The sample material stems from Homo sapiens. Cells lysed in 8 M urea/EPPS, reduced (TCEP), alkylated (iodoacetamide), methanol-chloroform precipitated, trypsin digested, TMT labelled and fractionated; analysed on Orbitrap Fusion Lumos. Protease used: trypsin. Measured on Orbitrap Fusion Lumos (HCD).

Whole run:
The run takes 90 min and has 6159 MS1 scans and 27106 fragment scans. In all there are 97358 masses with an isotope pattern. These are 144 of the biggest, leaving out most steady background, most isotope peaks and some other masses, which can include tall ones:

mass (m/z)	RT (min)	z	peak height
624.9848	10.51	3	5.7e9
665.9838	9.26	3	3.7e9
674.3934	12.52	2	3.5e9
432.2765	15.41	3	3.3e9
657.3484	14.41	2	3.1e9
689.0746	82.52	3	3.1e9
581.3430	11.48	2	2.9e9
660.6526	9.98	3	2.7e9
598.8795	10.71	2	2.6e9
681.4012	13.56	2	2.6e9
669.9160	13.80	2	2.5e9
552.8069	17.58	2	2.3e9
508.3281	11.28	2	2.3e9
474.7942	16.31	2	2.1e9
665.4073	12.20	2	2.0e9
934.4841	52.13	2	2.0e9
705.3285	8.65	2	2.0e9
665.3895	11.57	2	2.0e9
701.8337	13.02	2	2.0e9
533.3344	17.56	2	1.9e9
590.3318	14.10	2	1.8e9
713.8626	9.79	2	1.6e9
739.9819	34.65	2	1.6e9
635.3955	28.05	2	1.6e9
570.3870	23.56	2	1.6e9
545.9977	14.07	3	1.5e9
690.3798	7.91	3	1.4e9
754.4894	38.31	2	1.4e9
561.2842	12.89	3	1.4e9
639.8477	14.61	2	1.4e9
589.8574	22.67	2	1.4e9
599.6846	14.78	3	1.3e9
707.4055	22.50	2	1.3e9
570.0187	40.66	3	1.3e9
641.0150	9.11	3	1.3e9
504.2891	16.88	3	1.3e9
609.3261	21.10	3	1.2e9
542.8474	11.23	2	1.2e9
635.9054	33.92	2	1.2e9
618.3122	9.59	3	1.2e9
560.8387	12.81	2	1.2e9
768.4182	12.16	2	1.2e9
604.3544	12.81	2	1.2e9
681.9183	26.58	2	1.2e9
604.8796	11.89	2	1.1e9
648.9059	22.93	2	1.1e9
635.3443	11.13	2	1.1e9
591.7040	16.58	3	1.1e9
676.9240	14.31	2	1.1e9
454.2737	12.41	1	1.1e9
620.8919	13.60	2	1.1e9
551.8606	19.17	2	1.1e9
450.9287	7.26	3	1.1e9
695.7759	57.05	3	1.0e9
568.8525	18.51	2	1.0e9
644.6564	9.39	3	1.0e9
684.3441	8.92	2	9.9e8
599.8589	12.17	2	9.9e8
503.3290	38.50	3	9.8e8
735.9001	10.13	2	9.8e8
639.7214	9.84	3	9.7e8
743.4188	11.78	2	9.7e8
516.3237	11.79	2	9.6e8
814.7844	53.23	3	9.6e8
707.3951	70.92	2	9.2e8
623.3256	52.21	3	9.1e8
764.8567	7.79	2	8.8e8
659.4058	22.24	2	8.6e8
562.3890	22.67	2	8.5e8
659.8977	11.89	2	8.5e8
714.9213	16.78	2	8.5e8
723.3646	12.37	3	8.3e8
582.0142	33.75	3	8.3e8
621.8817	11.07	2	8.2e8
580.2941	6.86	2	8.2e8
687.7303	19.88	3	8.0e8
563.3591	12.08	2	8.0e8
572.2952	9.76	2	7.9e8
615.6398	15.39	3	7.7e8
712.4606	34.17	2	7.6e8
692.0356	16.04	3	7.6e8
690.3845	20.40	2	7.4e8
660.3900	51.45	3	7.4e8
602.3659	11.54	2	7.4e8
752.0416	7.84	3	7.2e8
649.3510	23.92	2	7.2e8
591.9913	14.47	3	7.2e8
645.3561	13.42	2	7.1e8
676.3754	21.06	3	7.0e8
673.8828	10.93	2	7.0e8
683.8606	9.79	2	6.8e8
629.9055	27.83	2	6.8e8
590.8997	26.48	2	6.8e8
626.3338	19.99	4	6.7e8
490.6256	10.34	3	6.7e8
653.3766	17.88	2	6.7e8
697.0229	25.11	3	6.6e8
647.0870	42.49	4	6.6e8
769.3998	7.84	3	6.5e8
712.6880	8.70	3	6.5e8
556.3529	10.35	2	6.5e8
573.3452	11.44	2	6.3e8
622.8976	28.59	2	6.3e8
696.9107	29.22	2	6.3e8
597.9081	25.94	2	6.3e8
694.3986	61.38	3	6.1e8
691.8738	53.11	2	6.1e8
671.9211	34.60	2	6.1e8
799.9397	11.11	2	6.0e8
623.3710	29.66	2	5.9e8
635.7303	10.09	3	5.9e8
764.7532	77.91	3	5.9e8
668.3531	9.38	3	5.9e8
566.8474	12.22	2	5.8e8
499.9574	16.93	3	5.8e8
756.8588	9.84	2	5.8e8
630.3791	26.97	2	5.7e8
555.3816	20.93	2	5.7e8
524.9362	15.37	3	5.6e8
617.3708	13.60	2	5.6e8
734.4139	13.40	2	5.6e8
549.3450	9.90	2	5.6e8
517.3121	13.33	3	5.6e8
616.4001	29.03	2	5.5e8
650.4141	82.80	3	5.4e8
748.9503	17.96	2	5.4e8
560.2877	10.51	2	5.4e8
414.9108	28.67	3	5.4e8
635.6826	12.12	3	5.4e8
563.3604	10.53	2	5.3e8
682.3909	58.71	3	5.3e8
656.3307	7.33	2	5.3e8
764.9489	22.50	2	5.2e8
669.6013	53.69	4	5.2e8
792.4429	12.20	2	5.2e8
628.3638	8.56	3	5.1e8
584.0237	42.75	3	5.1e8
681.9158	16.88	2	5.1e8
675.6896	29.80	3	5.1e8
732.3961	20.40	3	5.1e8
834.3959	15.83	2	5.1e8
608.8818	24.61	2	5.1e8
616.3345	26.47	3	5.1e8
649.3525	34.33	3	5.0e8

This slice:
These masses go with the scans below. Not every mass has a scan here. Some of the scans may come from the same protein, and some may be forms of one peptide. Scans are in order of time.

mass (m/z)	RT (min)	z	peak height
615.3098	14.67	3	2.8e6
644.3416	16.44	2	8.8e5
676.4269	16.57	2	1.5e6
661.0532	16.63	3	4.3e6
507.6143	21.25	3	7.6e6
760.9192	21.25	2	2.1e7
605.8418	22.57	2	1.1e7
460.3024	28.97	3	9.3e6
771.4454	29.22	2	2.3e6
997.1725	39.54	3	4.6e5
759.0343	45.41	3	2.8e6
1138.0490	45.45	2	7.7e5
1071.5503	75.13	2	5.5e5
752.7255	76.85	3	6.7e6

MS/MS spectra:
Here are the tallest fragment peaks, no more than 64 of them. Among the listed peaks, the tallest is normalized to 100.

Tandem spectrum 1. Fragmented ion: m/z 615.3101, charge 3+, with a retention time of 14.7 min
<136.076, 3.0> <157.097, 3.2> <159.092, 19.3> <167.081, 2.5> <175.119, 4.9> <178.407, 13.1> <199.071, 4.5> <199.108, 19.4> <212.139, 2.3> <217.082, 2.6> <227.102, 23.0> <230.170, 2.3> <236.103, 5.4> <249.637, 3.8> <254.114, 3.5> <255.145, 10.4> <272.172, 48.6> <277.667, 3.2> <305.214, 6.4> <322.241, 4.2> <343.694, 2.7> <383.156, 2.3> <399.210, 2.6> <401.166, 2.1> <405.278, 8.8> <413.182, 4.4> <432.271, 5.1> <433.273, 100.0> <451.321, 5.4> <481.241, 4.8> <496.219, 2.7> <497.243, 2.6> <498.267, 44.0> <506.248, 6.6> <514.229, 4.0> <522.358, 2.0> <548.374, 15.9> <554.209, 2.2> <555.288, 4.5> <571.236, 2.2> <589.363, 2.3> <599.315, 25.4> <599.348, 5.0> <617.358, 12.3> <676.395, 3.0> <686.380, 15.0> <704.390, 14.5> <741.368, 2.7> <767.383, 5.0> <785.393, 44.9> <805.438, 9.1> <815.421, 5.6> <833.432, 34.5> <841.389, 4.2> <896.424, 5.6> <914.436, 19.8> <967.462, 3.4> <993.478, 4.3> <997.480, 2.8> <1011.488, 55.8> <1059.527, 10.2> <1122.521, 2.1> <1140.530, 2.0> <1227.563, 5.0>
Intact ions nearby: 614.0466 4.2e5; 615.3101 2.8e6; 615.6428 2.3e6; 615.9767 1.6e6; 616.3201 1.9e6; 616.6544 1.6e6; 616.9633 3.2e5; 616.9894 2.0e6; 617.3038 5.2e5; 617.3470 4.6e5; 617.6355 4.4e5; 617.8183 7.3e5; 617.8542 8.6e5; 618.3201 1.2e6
Candidates:
#1 (+304.21)-QPSSEPEWTPEPR [firm]
Fragment matches: y(1) 175.119; y(2) 272.172; y(4) 498.267; y(4)^2 249.637; y(5) 599.315; y(6) 785.393; y(7) 914.436; y(8) 1011.488; y(8)^2 506.248; y(9) 1140.530; y(10) 1227.563; b(1) 433.273; b(3) 617.358; b(4) 704.390; b(5) 833.432; b(7) 1059.527; y(2)-NH3 255.145; y(4)-NH3 481.241; y(6)-H2O 767.383; y(7)-H2O 896.424; y(8)-H2O 993.478; y(8)-H2O^2 497.243; y(9)-H2O 1122.521; b(3)-H2O 599.348; b(4)-H2O 686.380; b(5)-H2O 815.421; a(1) 405.278; a(3) 589.363; a(4) 676.395; a(5) 805.438; SE-H2O internal 199.071; TP internal 199.108; SE internal 217.082; EP internal 227.102; PSSE internal 401.166; PEW internal 413.182; PEWT internal 514.229; immonium W 159.092; tag ion 305.214

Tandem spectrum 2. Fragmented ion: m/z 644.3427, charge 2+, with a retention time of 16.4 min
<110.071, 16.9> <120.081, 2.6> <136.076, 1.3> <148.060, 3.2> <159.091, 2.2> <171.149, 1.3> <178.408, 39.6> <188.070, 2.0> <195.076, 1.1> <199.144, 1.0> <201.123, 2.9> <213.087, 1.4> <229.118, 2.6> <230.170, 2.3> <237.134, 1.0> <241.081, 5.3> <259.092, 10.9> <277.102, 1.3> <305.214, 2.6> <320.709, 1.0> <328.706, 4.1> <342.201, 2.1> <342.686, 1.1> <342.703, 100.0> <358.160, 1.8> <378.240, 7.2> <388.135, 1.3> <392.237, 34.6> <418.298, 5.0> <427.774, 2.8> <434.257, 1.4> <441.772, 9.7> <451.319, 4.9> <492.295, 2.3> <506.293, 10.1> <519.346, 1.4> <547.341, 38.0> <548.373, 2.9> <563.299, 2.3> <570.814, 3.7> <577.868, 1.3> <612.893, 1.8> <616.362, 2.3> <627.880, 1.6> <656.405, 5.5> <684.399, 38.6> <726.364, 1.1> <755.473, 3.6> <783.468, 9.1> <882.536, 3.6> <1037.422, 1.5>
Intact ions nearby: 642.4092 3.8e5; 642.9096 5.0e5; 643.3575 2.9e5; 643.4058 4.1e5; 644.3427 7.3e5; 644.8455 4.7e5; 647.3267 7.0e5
Candidates:
#1 (+304.21)-LEHVVEEE [firm]
Fragment matches: y(1) 148.060; y(2) 277.102; b(1) 418.298; b(2) 547.341; b(3) 684.399; b(4) 783.468; b(4)^2 392.237; b(5) 882.536; b(5)^2 441.772; b(6)^2 506.293; b(7)^2 570.814; y(2)-H2O 259.092; y(3)-H2O 388.135; a(2) 519.346; a(3) 656.405; a(4) 755.473; VV-CO internal 171.149; VV internal 199.144; VE-CO internal 201.123; VE internal 229.118; HV internal 237.134; VEE internal 358.160; immonium H 110.071; tag ion 305.214

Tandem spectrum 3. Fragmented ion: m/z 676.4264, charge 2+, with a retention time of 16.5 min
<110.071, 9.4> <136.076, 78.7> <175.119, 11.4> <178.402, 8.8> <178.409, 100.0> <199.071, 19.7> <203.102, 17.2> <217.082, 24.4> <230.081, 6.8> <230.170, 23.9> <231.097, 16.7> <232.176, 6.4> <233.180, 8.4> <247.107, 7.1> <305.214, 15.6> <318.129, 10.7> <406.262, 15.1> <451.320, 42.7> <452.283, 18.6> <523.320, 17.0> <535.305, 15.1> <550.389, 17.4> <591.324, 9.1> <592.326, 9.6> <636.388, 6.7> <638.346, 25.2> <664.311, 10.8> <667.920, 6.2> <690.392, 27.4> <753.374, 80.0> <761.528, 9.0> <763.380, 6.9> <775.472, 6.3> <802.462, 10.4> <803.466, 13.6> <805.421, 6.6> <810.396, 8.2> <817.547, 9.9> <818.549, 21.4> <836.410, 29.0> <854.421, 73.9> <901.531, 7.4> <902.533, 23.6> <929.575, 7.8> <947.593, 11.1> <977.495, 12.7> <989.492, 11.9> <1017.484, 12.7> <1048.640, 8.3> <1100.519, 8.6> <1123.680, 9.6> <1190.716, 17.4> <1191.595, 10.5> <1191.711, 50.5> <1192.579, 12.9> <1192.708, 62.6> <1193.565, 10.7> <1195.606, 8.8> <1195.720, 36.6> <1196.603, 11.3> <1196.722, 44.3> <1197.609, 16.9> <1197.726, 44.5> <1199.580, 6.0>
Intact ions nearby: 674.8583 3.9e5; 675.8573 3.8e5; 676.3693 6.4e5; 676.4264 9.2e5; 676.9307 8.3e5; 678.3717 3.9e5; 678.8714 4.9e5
Candidates:
#1 (+304.21)-TEGPIVK(+304.21) [good]
Fragment matches: y(1) 451.320; y(2) 550.389; y(5) 817.547; b(1) 406.262; b(2) 535.305; b(3) 592.326; b(5) 802.462; b(6) 901.531; tag ion 305.214

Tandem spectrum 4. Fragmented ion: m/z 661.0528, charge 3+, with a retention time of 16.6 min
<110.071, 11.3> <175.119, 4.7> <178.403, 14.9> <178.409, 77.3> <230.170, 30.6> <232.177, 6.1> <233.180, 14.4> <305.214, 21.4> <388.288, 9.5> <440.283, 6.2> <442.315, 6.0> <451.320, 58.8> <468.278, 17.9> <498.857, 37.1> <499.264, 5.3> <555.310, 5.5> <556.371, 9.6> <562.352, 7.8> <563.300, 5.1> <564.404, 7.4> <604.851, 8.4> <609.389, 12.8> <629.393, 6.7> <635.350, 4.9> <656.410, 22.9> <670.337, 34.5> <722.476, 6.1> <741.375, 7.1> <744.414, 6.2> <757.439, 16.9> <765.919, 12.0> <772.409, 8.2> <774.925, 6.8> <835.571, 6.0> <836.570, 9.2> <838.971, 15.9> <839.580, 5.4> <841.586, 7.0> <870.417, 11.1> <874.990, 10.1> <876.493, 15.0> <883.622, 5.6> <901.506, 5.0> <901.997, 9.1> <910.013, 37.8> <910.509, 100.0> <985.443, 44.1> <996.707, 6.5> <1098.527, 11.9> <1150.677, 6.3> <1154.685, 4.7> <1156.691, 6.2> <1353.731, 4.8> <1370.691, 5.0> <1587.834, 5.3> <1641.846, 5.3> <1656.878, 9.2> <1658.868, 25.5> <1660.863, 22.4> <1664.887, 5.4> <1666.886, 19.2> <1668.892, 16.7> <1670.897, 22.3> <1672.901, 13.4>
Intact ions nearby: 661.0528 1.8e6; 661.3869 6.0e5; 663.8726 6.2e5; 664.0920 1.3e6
Candidates:
#1 (+304.21)-YSDAEDLK(+304.21)K(+304.21) [firm]
Fragment matches: y(1) 451.320; y(2) 883.622; y(2)^2 442.315; y(3) 996.707; y(3)^2 498.857; y(4)^2 556.371; y(6)^2 656.410; y(8)^2 757.439; b(1) 468.278; b(2) 555.310; b(3) 670.337; b(4) 741.375; b(5) 870.417; b(6) 985.443; b(7) 1098.527; b(8)^2 765.919; a(1) 440.283; tag ion 305.214

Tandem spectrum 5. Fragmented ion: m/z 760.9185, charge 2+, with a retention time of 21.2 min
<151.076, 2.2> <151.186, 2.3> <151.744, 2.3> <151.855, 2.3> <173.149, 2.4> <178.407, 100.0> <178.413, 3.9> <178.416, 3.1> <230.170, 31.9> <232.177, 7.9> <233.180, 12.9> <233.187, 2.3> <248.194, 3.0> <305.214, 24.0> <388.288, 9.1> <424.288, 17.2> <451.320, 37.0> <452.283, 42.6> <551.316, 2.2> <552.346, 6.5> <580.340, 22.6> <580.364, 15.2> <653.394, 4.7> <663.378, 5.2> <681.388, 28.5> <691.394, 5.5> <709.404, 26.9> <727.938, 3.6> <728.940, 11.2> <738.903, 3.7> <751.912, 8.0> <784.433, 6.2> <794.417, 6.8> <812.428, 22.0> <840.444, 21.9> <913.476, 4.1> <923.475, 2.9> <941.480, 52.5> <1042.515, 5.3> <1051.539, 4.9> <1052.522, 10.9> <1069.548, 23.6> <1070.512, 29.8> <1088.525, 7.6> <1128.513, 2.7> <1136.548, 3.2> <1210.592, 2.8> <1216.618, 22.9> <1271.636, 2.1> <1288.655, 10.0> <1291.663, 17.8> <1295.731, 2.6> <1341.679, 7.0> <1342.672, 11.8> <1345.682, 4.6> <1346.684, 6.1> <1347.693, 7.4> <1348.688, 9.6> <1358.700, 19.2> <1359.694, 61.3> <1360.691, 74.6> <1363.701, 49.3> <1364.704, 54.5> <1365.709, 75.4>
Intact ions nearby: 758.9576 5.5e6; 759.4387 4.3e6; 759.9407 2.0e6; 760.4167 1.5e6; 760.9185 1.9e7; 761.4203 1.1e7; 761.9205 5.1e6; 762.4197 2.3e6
Candidates:
#1 (+304.21)-FQTMEEK(+304.21) [firm]
Fragment matches: y(1) 451.320; y(2) 580.364; y(3) 709.404; y(4) 840.444; y(6) 1069.548; b(1) 452.283; b(2) 580.340; b(3) 681.388; b(4) 812.428; b(6) 1070.512; y(3)-H2O 691.394; y(6)-H2O 1051.539; b(3)-H2O 663.378; b(4)-H2O 794.417; a(1) 424.288; a(2) 552.346; a(3) 653.394; a(4) 784.433; a(6) 1042.515; precursor-H2O^2 751.912; tag ion 305.214

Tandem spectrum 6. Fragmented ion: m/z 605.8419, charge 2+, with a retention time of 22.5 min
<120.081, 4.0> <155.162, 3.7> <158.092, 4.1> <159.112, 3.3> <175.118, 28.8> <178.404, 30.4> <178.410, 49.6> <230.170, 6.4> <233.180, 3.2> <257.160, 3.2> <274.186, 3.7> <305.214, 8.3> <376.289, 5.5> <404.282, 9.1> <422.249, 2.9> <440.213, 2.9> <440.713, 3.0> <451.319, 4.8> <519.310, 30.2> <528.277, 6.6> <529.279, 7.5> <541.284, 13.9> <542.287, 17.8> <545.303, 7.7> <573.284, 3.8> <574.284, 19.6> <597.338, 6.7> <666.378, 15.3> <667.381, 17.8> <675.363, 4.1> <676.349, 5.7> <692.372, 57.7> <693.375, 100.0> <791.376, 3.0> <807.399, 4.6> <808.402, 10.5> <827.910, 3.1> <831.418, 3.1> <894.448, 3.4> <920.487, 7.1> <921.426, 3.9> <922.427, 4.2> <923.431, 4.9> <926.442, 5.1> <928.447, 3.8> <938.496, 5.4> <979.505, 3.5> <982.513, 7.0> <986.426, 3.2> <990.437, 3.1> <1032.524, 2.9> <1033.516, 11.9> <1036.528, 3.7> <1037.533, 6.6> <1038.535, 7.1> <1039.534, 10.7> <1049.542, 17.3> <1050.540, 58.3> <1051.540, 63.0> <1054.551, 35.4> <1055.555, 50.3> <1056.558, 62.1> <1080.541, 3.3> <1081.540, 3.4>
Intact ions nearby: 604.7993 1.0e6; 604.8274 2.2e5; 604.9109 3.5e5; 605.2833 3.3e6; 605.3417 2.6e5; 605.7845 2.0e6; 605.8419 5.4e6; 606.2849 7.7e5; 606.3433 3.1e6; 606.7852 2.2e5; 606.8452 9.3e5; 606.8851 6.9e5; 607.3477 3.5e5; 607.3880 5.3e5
Candidates:
#1 (+304.21)-VDFPSSVR [firm]
Fragment matches: y(1) 175.118; y(2) 274.186; y(5) 545.303; y(6) 692.372; y(7) 807.399; b(1) 404.282; b(2) 519.310; b(3) 666.378; y(1)-NH3 158.092; y(2)-NH3 257.160; y(5)-NH3 528.277; a(1) 376.289; immonium F 120.081; tag ion 305.214

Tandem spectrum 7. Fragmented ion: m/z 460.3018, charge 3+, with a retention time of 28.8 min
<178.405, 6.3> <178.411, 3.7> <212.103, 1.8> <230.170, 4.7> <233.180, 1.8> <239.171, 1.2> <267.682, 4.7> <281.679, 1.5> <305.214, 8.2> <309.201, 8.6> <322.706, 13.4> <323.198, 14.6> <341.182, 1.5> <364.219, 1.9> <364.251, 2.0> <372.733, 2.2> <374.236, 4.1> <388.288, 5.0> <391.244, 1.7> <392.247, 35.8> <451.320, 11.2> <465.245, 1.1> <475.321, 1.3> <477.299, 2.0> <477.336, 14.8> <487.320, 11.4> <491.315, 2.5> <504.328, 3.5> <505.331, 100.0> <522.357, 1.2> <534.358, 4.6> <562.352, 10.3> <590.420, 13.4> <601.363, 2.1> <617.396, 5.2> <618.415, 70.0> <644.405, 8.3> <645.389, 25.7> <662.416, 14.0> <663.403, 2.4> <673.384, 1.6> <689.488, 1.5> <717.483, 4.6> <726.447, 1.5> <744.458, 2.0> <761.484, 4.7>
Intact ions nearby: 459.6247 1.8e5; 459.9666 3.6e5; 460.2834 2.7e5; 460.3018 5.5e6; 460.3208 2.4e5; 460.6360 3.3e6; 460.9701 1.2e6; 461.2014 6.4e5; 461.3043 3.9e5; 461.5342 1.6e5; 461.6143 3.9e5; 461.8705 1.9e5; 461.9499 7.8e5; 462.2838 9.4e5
Candidates:
#1 (+304.21)-SLLVQT(-18.01)K(+304.21) [good]
Fragment matches: y(1) 451.320; y(2) 534.358; y(2)^2 267.682; y(3) 662.416; y(4) 761.484; b(1) 392.247; b(2) 505.331; b(3) 618.415; b(4) 717.483; y(3)-H2O 644.405; y(3)-NH3 645.389; y(3)-H2O^2 322.706; y(3)-NH3^2 323.198; y(4)-NH3 744.458; y(4)-NH3^2 372.733; b(2)-H2O 487.320; a(1) 364.251; a(2) 477.336; a(3) 590.420; a(4) 689.488; QT(-18.01) internal 212.103; tag ion 305.214

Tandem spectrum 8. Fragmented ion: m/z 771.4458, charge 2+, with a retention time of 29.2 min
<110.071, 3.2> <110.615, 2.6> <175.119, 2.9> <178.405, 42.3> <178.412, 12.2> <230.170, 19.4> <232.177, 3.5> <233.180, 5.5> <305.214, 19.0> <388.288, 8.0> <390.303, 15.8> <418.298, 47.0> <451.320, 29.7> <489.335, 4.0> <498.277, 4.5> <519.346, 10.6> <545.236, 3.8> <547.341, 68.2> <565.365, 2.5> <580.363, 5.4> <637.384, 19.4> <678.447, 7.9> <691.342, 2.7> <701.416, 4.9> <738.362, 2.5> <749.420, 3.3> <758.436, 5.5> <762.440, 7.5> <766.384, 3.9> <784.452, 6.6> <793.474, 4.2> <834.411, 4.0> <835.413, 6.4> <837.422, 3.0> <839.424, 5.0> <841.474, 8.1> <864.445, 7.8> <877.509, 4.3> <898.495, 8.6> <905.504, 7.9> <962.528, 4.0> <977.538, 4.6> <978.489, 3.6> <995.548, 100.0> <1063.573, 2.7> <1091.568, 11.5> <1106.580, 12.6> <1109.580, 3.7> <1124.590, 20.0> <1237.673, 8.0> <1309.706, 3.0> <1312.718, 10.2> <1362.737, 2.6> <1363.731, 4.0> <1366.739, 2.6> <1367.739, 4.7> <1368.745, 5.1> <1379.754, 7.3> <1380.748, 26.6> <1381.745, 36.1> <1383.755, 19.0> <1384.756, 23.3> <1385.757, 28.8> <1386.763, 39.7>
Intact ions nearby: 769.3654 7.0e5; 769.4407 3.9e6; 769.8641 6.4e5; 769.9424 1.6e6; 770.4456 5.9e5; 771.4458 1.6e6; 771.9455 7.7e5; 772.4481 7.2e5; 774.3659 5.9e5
Candidates:
#1 (+304.21)-LEPGGFGEK(+304.21) [firm]
Fragment matches: y(1) 451.320; y(2) 580.363; y(3) 637.384; y(4) 784.452; y(5) 841.474; y(6) 898.495; y(7) 995.548; y(7)^2 498.277; y(8) 1124.590; b(1) 418.298; b(2) 547.341; b(4) 701.416; b(5) 758.436; b(6) 905.504; b(7) 962.528; b(8) 1091.568; y(7)-H2O 977.538; y(8)-H2O 1106.580; a(1) 390.303; a(2) 519.346; a(6) 877.509; a(8) 1063.573; precursor-H2O^2 762.440; PGGFGE internal 545.236; tag ion 305.214

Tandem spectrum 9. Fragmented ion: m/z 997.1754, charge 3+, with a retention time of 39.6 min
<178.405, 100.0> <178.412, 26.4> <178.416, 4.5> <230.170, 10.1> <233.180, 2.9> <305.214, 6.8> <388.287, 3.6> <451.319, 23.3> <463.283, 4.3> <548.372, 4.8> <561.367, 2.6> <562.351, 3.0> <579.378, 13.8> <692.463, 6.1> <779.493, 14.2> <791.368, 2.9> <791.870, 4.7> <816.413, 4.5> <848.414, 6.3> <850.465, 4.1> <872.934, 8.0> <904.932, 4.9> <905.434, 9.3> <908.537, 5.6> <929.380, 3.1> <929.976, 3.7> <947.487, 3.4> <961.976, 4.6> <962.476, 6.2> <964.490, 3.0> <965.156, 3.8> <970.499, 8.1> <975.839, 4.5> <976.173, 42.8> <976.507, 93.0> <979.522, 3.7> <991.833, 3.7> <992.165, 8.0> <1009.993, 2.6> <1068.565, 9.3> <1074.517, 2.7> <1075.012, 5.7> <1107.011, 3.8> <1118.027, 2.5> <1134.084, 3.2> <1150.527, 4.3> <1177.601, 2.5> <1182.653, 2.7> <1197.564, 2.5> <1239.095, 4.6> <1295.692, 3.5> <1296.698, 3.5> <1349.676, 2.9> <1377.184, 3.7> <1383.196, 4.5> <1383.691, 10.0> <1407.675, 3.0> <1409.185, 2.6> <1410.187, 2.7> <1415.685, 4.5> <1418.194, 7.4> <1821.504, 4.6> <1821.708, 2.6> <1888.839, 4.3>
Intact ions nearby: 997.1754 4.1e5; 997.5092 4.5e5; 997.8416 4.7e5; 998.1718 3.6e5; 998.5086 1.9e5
Candidates:
#1 (+304.21)-GEM(+15.99)SRPGEVC(+57.02)SALNLC(+57.02)ESLQK(+304.21) [good]
Fragment matches: y(1) 451.319; y(2) 579.378; y(3) 692.463; y(4) 779.493; y(5) 908.537; y(6) 1068.565; y(8) 1295.692; b(12)^2 791.368; b(14)^2 904.932; y(2)-H2O 561.367; y(2)-NH3 562.351; b(19)-NH3^2 1197.564; a(2) 463.283; precursor-CH4SO^3 975.839; tag ion 305.214; b(12)^2 13C 791.870; b(14)^2 13C 905.434; y(8) 13C 1296.698

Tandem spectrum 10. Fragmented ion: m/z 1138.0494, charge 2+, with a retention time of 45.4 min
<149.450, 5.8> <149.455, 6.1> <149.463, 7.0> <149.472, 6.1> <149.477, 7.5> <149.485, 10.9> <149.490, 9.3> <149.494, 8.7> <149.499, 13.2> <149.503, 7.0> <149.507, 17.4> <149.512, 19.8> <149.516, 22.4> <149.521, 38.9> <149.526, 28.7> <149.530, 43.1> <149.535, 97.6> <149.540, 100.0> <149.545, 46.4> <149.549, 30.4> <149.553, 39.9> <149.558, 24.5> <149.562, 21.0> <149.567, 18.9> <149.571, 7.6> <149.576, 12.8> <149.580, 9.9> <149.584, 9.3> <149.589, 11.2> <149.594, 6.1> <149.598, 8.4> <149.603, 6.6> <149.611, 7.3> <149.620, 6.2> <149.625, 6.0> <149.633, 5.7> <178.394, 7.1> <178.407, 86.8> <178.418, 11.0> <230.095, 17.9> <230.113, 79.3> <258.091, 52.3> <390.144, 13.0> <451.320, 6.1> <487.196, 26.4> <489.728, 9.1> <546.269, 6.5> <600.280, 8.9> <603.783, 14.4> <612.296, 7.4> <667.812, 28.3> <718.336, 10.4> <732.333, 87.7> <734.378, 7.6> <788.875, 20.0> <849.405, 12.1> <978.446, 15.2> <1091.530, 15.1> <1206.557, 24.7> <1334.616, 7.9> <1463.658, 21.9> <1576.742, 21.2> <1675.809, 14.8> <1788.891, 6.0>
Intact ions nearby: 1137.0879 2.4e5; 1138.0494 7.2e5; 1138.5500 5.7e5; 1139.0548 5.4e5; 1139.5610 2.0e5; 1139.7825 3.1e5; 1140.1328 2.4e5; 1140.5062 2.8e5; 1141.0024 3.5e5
Candidates:
#1 (+304.21)-YHEDEIDQELVIPC(+57.02)PN [firm]
Fragment matches: y(2) 230.113; y(3) 390.144; y(4) 487.196; y(5) 600.280; b(3) 734.378; b(4) 849.405; b(5) 978.446; b(6) 1091.530; b(7) 1206.557; b(8) 1334.616; b(8)^2 667.812; b(9) 1463.658; b(9)^2 732.333; b(10) 1576.742; b(10)^2 788.875; b(11) 1675.809; b(12) 1788.891

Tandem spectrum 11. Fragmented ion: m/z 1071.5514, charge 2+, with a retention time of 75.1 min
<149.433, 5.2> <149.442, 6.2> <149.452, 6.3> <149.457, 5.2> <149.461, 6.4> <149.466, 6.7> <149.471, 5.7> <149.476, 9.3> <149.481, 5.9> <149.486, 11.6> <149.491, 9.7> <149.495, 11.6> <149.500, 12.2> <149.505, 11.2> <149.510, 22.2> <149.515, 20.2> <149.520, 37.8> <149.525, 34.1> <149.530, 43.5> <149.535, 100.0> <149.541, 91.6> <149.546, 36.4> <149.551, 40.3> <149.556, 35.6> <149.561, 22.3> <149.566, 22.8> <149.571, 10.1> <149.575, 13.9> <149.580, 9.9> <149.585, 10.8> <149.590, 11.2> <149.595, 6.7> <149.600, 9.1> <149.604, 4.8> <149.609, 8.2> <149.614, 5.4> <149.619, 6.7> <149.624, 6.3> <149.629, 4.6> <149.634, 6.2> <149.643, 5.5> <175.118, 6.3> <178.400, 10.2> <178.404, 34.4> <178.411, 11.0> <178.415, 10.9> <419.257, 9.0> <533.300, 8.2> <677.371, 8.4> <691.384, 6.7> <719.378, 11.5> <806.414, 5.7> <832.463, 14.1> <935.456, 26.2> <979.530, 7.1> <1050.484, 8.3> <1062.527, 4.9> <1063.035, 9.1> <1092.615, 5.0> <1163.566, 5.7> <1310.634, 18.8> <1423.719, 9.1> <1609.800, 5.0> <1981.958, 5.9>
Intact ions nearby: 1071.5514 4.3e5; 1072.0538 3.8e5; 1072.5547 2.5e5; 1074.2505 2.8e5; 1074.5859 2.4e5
Candidates:
#1 (+304.21)-NNWIFIDEEQAFGVR [firm]
Fragment matches: y(1) 175.118; y(6) 677.371; y(7) 806.414; y(8) 935.456; y(9) 1050.484; y(10) 1163.566; y(11) 1310.634; y(12) 1423.719; y(13) 1609.800; b(1) 419.257; b(2) 533.300; b(3) 719.378; b(4) 832.463; b(5) 979.530; b(6) 1092.615; a(3) 691.384; precursor-NH3^2 1063.035

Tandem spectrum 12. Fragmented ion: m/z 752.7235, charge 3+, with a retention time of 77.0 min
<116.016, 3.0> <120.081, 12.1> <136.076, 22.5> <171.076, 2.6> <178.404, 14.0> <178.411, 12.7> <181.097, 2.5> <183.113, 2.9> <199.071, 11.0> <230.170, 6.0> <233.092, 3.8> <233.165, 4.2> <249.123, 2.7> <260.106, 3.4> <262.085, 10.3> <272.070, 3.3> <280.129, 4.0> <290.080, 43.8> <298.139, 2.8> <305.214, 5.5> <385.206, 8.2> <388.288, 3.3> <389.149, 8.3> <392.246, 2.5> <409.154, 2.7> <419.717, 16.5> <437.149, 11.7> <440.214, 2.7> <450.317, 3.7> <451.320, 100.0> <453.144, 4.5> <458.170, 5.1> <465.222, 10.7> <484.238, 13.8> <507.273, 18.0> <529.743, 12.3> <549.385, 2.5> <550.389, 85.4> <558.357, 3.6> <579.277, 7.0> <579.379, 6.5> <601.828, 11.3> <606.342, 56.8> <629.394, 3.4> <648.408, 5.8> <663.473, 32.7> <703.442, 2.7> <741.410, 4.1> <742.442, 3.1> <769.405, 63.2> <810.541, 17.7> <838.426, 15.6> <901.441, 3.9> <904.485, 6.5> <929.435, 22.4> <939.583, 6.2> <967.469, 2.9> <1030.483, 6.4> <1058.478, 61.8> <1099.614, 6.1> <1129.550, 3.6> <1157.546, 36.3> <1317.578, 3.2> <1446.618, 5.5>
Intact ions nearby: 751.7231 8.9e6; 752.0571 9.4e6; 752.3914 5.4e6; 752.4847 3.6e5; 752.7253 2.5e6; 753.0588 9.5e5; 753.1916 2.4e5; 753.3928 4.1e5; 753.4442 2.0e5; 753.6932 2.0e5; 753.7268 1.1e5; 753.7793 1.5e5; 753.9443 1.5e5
Candidates:
#1 (+304.21)-SDVYC(+57.02)EVC(+57.02)EFLVK(+304.21) [firm]
Fragment matches: y(1) 451.320; y(2) 550.389; y(3) 663.473; y(4) 810.541; y(5) 939.583; y(6) 1099.614; b(1) 392.246; b(2) 507.273; b(3) 606.342; b(4) 769.405; b(5) 929.435; b(6) 1058.478; b(7) 1157.546; b(8) 1317.578; b(9) 1446.618; a(4) 741.410; a(5) 901.441; a(6) 1030.483; a(7) 1129.550; VC(+57.02) internal 260.106; C(+57.02)E-CO internal 262.085; C(+57.02)E-H2O internal 272.070; C(+57.02)E internal 290.080; C(+57.02)EV internal 389.149; C(+57.02)EF internal 437.149; YC(+57.02)E internal 453.144; immonium F 120.081; immonium Y 136.076; tag ion 305.214

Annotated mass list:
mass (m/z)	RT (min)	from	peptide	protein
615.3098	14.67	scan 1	(+304.21)-QPSSEPEWTPEPR	PRRC2B
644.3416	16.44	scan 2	(+304.21)-LEHVVEEE	RFC5
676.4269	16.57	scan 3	(+304.21)-TEGPIVK(+304.21)	ADNP2
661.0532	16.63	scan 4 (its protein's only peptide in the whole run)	(+304.21)-YSDAEDLK(+304.21)K(+304.21)	RUNX1T1 (rests on one peptide)
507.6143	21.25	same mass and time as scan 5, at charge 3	(+304.21)-FQTMEEK(+304.21)	RPL3
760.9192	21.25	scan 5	(+304.21)-FQTMEEK(+304.21)	RPL3
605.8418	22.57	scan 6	(+304.21)-VDFPSSVR	RFC5
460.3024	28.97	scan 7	(+304.21)-SLLVQT(-18.01)K(+304.21)	RPL3
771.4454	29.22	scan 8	(+304.21)-LEPGGFGEK(+304.21)	PRRC2B
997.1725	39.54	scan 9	(+304.21)-GEM(+15.99)SRPGEVC(+57.02)SALNLC(+57.02)ESLQK(+304.21)	PSAP
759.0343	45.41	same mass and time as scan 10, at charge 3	(+304.21)-YHEDEIDQELVIPC(+57.02)PN	ADNP2
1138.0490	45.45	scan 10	(+304.21)-YHEDEIDQELVIPC(+57.02)PN	ADNP2
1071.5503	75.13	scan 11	(+304.21)-NNWIFIDEEQAFGVR	PRRC2B
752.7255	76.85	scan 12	(+304.21)-SDVYC(+57.02)EVC(+57.02)EFLVK(+304.21)	PSAP

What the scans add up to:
- Scans 1, 8 and 11: 3 peptides of Protein PRRC2B (PRRC2B, Q5JSZ5). These scans cover residues 911-923, 1047-1061 and 1435-1443 of its 2229 residues.
- Scans 2 and 6: 2 peptides of Replication factor C subunit 5 (RFC5, P40937). These scans cover residues 186-193 and 291-298 of its 340 residues.
- Scans 3 and 10: 2 peptides of Activity-dependent neuroprotector homeobox protein 2 (ADNP2, Q6IQ32). These scans cover residues 95-110 and 1026-1032 of its 1131 residues.
- Scans 5 and 7: 2 peptides of Large ribosomal subunit protein uL3 (RPL3, P39023). These scans cover residues 350-356 and 379-385 of its 403 residues.
- Scans 9 and 12: 2 peptides of Prosaposin (PSAP, P07602). These scans cover residues 123-143 and 311-323 of its 524 residues.